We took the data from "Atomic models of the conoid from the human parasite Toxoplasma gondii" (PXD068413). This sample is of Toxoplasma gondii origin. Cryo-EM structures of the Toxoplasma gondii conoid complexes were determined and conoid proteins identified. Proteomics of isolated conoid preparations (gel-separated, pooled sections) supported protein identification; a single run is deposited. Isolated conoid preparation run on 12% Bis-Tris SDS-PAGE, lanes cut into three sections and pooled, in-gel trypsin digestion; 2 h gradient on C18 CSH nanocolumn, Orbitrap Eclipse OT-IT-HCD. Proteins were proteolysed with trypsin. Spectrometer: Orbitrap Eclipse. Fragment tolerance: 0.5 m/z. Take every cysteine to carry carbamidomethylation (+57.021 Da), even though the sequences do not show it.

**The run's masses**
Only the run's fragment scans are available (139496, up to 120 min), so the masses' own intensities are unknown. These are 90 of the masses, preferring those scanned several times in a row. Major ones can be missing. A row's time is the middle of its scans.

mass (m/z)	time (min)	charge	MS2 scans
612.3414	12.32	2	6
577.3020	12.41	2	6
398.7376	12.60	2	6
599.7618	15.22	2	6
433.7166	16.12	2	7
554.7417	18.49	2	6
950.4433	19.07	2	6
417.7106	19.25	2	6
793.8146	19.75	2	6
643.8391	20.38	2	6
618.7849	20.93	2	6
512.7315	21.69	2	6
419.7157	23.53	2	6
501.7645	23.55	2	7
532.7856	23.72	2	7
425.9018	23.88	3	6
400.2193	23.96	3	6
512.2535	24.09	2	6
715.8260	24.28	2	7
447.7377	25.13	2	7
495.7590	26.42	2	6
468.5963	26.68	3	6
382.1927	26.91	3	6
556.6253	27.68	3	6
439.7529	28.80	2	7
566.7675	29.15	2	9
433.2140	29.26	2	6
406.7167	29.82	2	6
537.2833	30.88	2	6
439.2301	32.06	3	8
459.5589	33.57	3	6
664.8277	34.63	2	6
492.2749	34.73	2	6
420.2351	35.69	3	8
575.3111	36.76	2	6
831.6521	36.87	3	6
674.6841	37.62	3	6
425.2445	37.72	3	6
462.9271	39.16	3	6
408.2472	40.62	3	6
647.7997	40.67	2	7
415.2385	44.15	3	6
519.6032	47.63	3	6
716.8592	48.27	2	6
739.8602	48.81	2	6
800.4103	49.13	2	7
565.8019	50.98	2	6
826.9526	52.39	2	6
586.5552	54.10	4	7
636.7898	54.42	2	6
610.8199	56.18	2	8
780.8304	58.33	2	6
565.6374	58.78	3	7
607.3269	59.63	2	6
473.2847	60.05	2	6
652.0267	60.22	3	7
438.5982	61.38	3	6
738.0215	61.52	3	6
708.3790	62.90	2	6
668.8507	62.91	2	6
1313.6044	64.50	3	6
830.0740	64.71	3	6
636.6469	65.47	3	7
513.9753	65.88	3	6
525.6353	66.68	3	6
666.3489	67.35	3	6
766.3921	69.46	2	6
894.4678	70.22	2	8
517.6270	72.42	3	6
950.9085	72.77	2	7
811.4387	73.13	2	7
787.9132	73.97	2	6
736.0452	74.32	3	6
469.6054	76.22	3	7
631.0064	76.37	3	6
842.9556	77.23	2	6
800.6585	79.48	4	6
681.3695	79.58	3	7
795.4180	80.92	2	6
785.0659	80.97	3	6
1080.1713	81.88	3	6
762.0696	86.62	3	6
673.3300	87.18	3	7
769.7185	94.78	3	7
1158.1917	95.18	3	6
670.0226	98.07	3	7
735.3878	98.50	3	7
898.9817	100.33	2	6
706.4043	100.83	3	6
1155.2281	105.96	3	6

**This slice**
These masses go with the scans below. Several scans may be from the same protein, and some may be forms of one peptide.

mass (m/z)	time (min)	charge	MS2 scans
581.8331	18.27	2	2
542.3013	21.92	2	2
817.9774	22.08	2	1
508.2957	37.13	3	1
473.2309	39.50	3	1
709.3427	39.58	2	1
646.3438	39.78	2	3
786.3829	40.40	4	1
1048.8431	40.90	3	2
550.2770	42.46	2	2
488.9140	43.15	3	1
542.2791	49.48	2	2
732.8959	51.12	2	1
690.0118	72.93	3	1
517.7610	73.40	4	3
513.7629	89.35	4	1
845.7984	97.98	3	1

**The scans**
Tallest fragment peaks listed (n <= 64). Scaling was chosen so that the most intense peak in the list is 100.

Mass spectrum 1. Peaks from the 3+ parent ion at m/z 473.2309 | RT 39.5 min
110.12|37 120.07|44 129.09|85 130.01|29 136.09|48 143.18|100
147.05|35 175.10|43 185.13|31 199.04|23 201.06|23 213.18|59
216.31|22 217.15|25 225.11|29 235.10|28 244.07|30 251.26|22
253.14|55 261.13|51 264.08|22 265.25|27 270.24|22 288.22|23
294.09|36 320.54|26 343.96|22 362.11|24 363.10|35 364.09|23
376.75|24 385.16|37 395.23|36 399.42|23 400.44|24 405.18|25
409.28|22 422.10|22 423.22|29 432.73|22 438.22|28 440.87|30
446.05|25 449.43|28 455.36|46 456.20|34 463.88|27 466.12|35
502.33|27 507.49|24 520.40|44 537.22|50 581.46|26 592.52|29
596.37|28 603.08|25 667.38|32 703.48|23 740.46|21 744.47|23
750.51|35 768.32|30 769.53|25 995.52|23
Matched peaks:
y1	147.05
y2	294.09
y4	537.22
b6	667.38
b7	768.32
b7^2	385.16
y1-18	129.09
a2	143.18
b4-18 or y3-18	405.18
y3 or b4	423.22
y8 or b9	995.52
imm(H)	110.12
imm(F)	120.07
Candidates, best first: {"GLDHPFTLNEM[+15.9949]K": "99%"}

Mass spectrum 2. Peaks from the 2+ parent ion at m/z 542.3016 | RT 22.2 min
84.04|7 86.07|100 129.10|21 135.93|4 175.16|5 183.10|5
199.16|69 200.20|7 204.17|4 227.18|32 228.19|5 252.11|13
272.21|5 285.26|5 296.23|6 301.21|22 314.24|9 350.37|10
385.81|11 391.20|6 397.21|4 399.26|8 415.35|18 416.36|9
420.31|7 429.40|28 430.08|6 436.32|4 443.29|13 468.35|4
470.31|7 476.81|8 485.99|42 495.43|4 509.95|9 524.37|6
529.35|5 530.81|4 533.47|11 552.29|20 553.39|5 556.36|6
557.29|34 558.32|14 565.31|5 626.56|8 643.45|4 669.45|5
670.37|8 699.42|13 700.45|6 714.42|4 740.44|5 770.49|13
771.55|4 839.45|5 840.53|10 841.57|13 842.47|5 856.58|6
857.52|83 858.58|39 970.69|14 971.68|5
Matched peaks:
y2	204.17
y3	301.21
y4	415.35
y5	552.29
y6	699.42
y6^2	350.37
y7	770.49
y7^2	385.81
y8	857.52
y8^2	429.40
y9	970.69
y9^2	485.99
b2	227.18
b3	314.24
b6	669.45
y1-18	129.10
y4-18	397.21
y8-18	839.45
y8-17	840.53
y9-18^2	476.81
b3-18	296.23
a2	199.16
parent-18^2	533.47
y5 13C	553.39
y6 13C	700.45
y7 13C	771.55
y8 13C	858.58
y9 13C	971.68
Candidates, best first: {"ILSAFHNPGK": "99%"}

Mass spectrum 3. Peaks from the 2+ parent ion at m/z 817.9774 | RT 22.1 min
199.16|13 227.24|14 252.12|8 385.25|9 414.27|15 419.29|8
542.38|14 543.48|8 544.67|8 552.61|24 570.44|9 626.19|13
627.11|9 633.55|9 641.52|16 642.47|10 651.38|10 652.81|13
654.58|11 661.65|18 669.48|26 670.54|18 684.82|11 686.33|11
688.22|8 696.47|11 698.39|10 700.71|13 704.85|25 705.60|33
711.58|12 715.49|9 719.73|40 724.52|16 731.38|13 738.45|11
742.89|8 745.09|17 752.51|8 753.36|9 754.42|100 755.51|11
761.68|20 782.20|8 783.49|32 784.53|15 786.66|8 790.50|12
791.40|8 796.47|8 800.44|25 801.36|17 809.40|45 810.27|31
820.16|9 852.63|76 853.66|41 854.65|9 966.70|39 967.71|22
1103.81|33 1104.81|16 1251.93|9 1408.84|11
Compared with scan 2, this peptide measures about 551.35 Da heavier. Recurring here: scan 2's b2 and b6. Shifted by that mass, divided by the ion's charge: that scan's y3 to 852.63 (y8 here), y4 to 966.70 (y9 here), y5 to 1103.81 (y10 here), y6^2 to 626.19 (y11^2 here), y7^2 to 661.65 (y12^2 here).
Matched peaks:
y4	414.27
y5	570.44
y8	852.63
y9	966.70
y10	1103.81
y10^2	552.61
y11^2	626.19
y12^2	661.65
y13	1408.84
y14^2	761.68
b2	227.24
b4	385.25
b6	669.48
b7	783.49
b14^2	745.09
y14-18^2	752.51
b6-18	651.38
a6	641.52
parent-18^2	809.40
b7 13C	784.53
y8 13C	853.66
y9 13C	967.71
y10 13C	1104.81
Candidates, best first: {"ILSAFHNPGKRPGLK": "99%"}

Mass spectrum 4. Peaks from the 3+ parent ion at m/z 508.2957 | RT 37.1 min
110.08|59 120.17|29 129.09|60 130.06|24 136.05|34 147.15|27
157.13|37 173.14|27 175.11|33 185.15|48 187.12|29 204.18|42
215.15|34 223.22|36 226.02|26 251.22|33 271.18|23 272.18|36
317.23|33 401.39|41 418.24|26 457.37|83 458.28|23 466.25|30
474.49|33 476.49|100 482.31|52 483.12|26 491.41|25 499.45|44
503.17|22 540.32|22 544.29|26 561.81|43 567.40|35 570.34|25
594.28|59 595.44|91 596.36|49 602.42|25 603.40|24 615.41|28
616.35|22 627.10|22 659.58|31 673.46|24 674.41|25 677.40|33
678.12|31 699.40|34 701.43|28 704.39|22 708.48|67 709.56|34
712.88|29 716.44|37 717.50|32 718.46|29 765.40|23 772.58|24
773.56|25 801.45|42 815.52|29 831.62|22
Matched peaks:
y1	147.15
y2	204.18
y5	457.37
y7	615.41
y8	716.44
y9	815.52
y13^2	627.10
b2	271.18
b4	482.31
b5	595.44
b6	708.48
y2-17	187.12
y5 13C	458.28
b6 13C	709.56
Candidates, best first: {"NRPNILVTGTPGVGK": "99%"}

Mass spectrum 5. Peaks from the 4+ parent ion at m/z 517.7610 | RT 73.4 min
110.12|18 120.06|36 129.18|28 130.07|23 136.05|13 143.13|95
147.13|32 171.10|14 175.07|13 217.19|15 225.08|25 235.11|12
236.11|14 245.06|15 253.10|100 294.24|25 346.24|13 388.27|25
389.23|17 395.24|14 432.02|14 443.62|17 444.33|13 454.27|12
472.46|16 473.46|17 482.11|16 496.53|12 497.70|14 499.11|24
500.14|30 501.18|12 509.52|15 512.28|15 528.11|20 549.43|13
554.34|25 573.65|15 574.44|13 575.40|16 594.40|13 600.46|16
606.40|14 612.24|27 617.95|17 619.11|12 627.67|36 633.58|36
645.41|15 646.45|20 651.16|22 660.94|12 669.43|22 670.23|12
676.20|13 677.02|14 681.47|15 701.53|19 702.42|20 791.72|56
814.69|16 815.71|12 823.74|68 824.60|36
Matched peaks:
y1	147.13
y2	294.24
y4	554.34
y5	669.43
y9^2	594.40
y10^2	651.16
y11^2	701.53
y13^2	823.74
y15^3	633.58
b2	171.10
y1-18	129.18
a2	143.13
imm(H)	110.12
imm(F)	120.06
Candidates, best first: {"GLDHPFTLNEM[+15.9949]KDFLFK": "99%"}

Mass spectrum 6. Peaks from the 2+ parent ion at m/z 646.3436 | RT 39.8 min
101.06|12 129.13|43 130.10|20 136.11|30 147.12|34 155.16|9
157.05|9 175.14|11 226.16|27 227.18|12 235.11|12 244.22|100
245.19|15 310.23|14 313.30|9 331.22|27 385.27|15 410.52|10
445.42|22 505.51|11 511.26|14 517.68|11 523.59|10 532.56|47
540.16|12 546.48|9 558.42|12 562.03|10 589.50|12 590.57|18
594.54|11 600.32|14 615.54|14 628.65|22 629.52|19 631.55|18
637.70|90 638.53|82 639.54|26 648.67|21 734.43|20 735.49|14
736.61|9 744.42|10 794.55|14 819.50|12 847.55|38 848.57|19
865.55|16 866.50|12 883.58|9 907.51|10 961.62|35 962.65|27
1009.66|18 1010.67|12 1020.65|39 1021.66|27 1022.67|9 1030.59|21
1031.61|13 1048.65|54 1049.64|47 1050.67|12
Matched peaks:
y1	147.12
y2	244.22
y3	331.22
y4	445.42
y5	558.42
y6	744.42
y7	907.51
y8^2	532.56
b3	385.27
b5	734.43
b6	847.55
b7	961.62
b8	1048.65
y1-18	129.13
y2-18	226.16
y3-18	313.30
b8-18	1030.59
parent-18^2	637.70
imm(Y)	136.11
b6 13C	848.57
Candidates, best first: {"LDRYWLNSPK": "99%"}

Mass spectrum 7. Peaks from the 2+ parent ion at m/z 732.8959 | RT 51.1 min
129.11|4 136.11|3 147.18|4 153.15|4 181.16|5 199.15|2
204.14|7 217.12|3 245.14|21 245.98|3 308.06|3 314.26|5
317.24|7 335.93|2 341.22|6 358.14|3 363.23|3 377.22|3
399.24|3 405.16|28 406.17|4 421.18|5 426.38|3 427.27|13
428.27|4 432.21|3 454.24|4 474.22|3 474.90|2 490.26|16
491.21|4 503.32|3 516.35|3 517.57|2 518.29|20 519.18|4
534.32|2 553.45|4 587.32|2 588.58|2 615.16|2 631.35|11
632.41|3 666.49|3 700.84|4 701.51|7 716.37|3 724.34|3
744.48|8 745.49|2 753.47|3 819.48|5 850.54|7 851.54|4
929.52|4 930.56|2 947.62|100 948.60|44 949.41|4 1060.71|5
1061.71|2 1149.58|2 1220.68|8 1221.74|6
Matched peaks: none
Candidates, best first: no confident match

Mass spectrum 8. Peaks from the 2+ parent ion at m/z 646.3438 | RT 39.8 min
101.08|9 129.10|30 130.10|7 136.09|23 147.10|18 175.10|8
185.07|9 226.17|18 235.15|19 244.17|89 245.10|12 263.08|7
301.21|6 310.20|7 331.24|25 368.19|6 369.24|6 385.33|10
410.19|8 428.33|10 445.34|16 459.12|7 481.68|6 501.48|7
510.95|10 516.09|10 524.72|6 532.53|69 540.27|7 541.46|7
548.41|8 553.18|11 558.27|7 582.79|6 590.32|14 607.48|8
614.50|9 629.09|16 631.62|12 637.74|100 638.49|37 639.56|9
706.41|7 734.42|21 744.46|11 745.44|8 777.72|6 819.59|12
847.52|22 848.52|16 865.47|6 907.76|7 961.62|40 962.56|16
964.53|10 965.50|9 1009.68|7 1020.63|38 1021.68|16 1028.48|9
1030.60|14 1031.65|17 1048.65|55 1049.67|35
Same precursor as scan 6 and at about the same time. Recurring here: that scan's b8, y1, y2, y3, y4, y5, y6 and y8^2.
Matched peaks:
y1	147.10
y2	244.17
y3	331.24
y4	445.34
y5	558.27
y6	744.46
y8^2	532.53
b3	385.33
b4	548.41
b5	734.42
b6	847.52
b7	961.62
b8	1048.65
y1-18	129.10
y2-18	226.17
y4-17	428.33
b3-17	368.19
b8-18	1030.60
a5	706.41
a8	1020.63
parent-18^2	637.74
imm(Y)	136.09
b7 13C	962.56
b8 13C	1049.67
Candidates, best first: {"LDRYWLNSPK": "99%"}

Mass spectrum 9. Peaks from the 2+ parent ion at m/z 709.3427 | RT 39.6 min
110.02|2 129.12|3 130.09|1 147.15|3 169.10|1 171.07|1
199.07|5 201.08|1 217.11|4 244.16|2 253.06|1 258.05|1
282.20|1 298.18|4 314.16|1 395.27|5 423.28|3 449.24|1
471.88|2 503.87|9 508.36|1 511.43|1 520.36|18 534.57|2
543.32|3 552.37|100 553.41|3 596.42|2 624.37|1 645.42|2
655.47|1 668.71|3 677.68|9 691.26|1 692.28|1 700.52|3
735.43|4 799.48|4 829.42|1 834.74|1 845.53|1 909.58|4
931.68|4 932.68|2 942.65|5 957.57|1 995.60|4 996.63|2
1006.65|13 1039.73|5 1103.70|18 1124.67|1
Matched peaks:
y1	147.15
b5	520.36
b10	1124.67
y1-18	129.12
a4	395.27
parent-18^2	700.52
imm(H)	110.02
Candidates, best first: {"GLDHPFTLNEM[+15.9949]K": "90%"}

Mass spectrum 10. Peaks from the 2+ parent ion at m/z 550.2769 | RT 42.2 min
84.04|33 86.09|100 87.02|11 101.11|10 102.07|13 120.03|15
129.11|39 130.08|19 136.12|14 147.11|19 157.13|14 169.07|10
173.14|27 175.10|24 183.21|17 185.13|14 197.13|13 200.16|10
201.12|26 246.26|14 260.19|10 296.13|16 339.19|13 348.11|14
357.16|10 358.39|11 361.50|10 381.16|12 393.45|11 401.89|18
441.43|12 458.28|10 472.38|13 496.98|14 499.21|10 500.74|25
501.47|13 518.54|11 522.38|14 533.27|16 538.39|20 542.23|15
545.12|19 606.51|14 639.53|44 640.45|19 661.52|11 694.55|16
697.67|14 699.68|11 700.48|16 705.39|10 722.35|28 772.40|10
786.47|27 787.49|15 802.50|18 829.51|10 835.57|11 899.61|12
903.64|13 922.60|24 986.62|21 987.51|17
Matched peaks:
y1	175.10
y2	246.26
y4	538.39
y5	639.53
y6	786.47
y7	899.61
y8	986.62
b2	201.12
y1-18	157.13
b2-18	183.21
a2	173.14
imm(Y)	136.12
y5 13C	640.45
y6 13C	787.49
y8 13C	987.51
Candidates, best first: {"ISLM[+15.9949]TYEAR": "99%"}

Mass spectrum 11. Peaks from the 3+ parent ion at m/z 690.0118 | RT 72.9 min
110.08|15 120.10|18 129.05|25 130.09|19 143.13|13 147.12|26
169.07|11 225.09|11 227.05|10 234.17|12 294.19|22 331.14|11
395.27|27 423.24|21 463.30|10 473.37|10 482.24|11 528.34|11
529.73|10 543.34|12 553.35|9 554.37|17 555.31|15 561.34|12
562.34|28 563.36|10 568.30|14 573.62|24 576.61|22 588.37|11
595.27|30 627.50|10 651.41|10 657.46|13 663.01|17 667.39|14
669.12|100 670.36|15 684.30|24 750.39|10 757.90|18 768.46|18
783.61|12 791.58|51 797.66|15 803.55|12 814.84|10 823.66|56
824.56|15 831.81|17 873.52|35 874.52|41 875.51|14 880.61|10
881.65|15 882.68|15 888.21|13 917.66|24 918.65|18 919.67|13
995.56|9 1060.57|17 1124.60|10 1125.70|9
The same neutral mass as scan 5, at another charge and at about the same time. Recurring here: that scan's y1, y2, y4 and y13^2.
Matched peaks:
y1	147.12
y2	294.19
y4	554.37
y13^2	823.66
y14^3	595.27
b4	423.24
b6	667.39
b7	768.46
b9	995.56
b10	1124.60
b13^2	757.90
b15^2	888.21
b7-18	750.39
a2	143.13
a4	395.27
b11-18^2 or y15-18^3	627.50
parent-18^3	684.30
imm(H)	110.08
imm(F)	120.10
Candidates, best first: {"GLDHPFTLNEM[+15.9949]KDFLFK": "99%"}

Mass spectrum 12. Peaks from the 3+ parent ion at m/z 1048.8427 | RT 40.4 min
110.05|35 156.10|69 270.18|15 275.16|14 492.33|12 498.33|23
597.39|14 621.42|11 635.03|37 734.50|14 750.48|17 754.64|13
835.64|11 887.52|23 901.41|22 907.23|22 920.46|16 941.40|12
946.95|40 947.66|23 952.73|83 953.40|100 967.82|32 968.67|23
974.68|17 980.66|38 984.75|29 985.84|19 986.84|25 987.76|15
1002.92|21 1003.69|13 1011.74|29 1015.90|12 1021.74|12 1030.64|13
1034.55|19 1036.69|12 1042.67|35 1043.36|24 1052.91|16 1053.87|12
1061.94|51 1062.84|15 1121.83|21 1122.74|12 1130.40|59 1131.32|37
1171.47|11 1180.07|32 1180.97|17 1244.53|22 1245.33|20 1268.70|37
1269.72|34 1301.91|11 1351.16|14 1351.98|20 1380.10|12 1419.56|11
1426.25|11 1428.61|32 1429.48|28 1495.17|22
Matched peaks:
y1	156.10
y5	492.33
y6	621.42
y7	750.48
y8	887.52
y9	1034.55
y10	1171.47
y11	1268.70
y11^2	635.03
y17^2	967.82
y18^2	1011.74
y19^2	1061.94
y20^2	1130.40
y21^2	1180.07
y22^2	1244.53
y24^2	1351.98
y25^2	1380.10
y26^2	1428.61
y28^3	1015.90
b10	1021.74
b27^2	1426.25
b28^2	1495.17
y2-18	275.16
y20-18^2	1121.83
b3-18	270.18
y27^3 or b19^2	986.84
parent-18^3	1042.67
imm(H)	110.05
y11 13C	1269.72
Candidates, best first: {"VSTPGTLEVHTSPALQQQ[+0.9840]PHFHEEAAGHH with an M+1 precursor": "30%", "VSTPGTLEVHTSPALQ[+0.9840]QQPHFHEEAAGHH with an M+1 precursor": "30%", "VSTPGTLEVHTSPALQQ[+0.9840]QPHFHEEAAGHH with an M+1 precursor": "25%", "other": "15%"}

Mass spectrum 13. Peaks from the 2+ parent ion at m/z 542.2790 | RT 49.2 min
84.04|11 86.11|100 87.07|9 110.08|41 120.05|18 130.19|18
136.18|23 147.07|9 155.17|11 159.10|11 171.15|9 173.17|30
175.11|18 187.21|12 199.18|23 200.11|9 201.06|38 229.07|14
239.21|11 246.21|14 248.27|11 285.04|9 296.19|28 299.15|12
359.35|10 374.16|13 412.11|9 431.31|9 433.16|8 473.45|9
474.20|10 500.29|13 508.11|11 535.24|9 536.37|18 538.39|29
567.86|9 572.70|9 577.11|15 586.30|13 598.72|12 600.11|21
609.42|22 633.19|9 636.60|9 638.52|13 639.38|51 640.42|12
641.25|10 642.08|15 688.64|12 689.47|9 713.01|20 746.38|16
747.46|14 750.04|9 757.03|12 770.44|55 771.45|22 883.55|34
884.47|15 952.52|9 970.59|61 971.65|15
Against scan 10, the neutral mass is about 16.00 Da lighter. The peaks in common include scan 10's b2, y1, y2, y4 and y5. Moved by the same mass: scan 10's y6 to 770.44, y7 to 883.55, y8 to 970.59.
Matched peaks:
y1	175.11
y2	246.21
y4	538.39
y5	639.38
y6	770.44
y7	883.55
y8	970.59
b2	201.06
y8-18	952.52
b3-18	296.19
a2	173.17
imm(Y)	136.18
y5 13C	640.42
y6 13C	771.45
y7 13C	884.47
y8 13C	971.65
Candidates, best first: {"ISLMTYEAR": "99%"}

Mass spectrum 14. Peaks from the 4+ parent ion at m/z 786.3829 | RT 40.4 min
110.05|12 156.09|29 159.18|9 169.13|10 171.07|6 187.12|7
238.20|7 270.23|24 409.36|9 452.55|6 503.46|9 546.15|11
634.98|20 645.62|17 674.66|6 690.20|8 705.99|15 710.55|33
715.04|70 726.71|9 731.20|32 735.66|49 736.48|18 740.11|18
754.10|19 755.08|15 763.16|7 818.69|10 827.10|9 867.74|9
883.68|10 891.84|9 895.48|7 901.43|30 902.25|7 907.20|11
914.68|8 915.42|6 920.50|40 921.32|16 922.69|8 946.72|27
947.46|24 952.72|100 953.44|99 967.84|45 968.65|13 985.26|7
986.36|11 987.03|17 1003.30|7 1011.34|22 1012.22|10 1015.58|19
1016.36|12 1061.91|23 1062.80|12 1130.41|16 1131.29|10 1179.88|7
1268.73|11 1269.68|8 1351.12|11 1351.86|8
Matched peaks:
y1	156.09
y11	1268.73
y11^2	634.98
y13^2	763.16
y14^2	827.10
y15^2	883.68
y17^2	967.84
y17^3	645.62
y18^2	1011.34
y18^3	674.66
y19^2	1061.91
y20^2	1130.41
y21^2	1179.88
y23^3	867.74
y24^2	1351.12
y24^3	901.43
y25^3	920.50
y26^3	952.72
b2	187.12
b2-18	169.13
b3-18	270.23
a2	159.18
y27^3 or b19^2	986.36
imm(H)	110.05
y11 13C	1269.68
Candidates, best first: {"VSTPGTLEVHTSPALQQQPHFHEEAAGHH": "99%"}

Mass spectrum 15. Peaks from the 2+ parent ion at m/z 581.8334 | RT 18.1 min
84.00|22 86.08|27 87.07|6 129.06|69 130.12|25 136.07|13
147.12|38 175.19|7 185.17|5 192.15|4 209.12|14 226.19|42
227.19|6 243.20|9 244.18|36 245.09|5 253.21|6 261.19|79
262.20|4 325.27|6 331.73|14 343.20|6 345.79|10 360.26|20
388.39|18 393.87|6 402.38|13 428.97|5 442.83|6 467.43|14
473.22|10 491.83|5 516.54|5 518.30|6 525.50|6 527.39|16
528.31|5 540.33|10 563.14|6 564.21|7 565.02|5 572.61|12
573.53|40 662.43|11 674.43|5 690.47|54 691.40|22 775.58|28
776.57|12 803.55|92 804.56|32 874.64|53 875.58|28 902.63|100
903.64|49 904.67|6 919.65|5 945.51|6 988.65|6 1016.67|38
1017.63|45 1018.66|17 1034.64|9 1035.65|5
Matched peaks:
y1	147.12
y2	261.19
y3	360.26
y8^2	525.50
b4	527.39
b5	690.47
b5^2	345.79
b6	803.55
b6^2	402.38
b7	902.63
b8	1016.67
y2-18	243.20
y2-17	244.18
y3-17	343.20
b2-17	253.21
a5	662.43
a6	775.58
a8	988.65
imm(Y)	136.07
b4 13C	528.31
b5 13C	691.40
b6 13C	804.56
b7 13C	903.64
Candidates, best first: {"LREQYLVNK": "99%"}

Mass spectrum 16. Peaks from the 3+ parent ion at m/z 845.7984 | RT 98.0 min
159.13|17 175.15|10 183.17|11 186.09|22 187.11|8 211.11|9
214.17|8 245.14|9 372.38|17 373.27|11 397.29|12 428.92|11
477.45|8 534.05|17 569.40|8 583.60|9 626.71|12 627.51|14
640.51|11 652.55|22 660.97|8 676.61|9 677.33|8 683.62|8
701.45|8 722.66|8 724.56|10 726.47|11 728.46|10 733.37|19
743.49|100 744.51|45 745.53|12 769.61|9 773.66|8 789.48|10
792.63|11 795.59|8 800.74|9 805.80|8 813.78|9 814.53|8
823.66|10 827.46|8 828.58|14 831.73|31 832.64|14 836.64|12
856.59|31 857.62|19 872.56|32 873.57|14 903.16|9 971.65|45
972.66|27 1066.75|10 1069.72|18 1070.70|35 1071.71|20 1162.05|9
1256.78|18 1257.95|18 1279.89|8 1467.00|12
Matched peaks:
y1	175.15
y6	743.49
y6^2	372.38
y7	872.56
y8	971.65
y9	1070.70
y10	1256.78
y12	1467.00
y19^2	1162.05
b2	214.17
b7	828.58
b9	1069.72
b11	1279.89
b11^2	640.51
y6-17	726.47
y8-18^2	477.45
y11-18^2	676.61
b5-17	569.40
b12-18^2	724.56
b14-18^2	823.66
imm(W)	159.13
y6 13C	744.51
y7 13C	873.57
y8 13C	972.66
y9 13C	1071.71
Candidates, best first: {"NVPM[+15.9949]KEILQPLWVVEPPNFLR": "99%"}

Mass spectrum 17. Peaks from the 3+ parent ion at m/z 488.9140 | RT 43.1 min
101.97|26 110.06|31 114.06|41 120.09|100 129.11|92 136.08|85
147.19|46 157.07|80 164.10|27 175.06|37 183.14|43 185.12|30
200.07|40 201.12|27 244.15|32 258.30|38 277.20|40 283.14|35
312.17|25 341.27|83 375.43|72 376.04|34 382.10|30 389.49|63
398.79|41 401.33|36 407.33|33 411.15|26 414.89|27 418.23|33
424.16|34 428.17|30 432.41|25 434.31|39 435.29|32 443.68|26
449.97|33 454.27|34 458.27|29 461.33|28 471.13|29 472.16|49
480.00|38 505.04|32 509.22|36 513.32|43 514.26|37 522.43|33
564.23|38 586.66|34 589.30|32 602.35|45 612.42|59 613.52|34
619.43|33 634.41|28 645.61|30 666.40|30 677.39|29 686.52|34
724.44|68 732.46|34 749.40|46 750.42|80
Matched peaks:
y1	175.06
y4	564.23
y5	724.44
b4	513.32
b5	612.42
b3-17	382.10
imm(F)	120.09
Candidates, best first: {"IRENVECEIFR": "99%"}

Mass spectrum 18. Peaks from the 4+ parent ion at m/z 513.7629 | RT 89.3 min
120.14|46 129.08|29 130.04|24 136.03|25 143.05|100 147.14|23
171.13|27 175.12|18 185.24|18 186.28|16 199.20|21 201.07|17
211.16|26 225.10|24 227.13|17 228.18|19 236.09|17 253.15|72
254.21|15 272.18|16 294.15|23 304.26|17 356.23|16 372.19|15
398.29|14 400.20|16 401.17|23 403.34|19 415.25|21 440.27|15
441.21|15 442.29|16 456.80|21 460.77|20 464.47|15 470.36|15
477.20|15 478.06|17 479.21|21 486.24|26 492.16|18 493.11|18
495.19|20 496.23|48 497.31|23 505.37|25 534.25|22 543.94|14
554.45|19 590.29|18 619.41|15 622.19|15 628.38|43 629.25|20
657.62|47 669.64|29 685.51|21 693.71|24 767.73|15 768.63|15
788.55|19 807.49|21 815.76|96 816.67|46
Compared with scan 11, this peptide measures about 15.99 Da lighter. Shared peaks include that scan's y1, y2 and y4. Shifted by that mass, divided by the ion's charge: that scan's y13^2 to 815.76.
Matched peaks:
y1	147.14
y2	294.15
y4	554.45
y11^2	693.71
y13^2	815.76
b2	171.13
y1-18	129.08
a2	143.05
b11^2 or y15^3	628.38
imm(F)	120.14
Candidates, best first: {"GLDHPFTLNEMKDFLFK": "99%"}

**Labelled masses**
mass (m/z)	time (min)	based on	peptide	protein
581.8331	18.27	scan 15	LREQYLVNK	Transmembrane protein (A0A125YIW7)
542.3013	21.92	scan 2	ILSAFHNPGK	Transmembrane protein (A0A125YIW7)
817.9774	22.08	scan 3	ILSAFHNPGKRPGLK	Transmembrane protein (A0A125YIW7)
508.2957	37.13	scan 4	NRPNILVTGTPGVGK	Adenylate kinase isoenzyme 6 homolog (A0A125YXY7)
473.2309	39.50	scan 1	GLDHPFTLNEM[+15.9949]K	Transmembrane protein (A0A125YIW7)
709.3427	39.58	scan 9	GLDHPFTLNEM[+15.9949]K	Transmembrane protein (A0A125YIW7)
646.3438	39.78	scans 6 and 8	LDRYWLNSPK	Transmembrane protein (A0A125YIW7)
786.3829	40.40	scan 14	VSTPGTLEVHTSPALQQQPHFHEEAAGHH	Transmembrane protein (A0A125YIW7)
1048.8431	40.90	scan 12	VSTPGTLEVHTSPALQQQ[+0.9840]PHFHEEAAGHH with an M+1 precursor (uncertain)	Transmembrane protein (A0A125YIW7)
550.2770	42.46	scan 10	ISLM[+15.9949]TYEAR	Transmembrane protein (A0A125YIW7)
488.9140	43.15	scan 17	IRENVECEIFR	Adenylate kinase isoenzyme 6 homolog (A0A125YXY7)
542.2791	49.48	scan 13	ISLMTYEAR	Transmembrane protein (A0A125YIW7)
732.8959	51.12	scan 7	not assigned	-
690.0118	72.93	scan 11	GLDHPFTLNEM[+15.9949]KDFLFK	Transmembrane protein (A0A125YIW7)
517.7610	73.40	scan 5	GLDHPFTLNEM[+15.9949]KDFLFK	Transmembrane protein (A0A125YIW7)
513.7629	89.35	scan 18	GLDHPFTLNEMKDFLFK	Transmembrane protein (A0A125YIW7)
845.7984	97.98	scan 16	NVPM[+15.9949]KEILQPLWVVEPPNFLR	Transmembrane protein (A0A125YIW7)

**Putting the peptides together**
- Scans 1, 2, 3, 5, 6, 8, 9, 10, 11, 12, 13, 14, 15, 16 and 18: 9 peptides of Transmembrane protein (TGME49_290030, A0A125YIW7). These scans cover residues 52-72, 120-129, 132-155, 160-185 and 201-229 of its 229 residues.
- Scans 4 and 17: 2 peptides of Adenylate kinase isoenzyme 6 homolog (TGME49_233400, A0A125YXY7). These scans cover residues 3-17 and 117-127 of its 170 residues.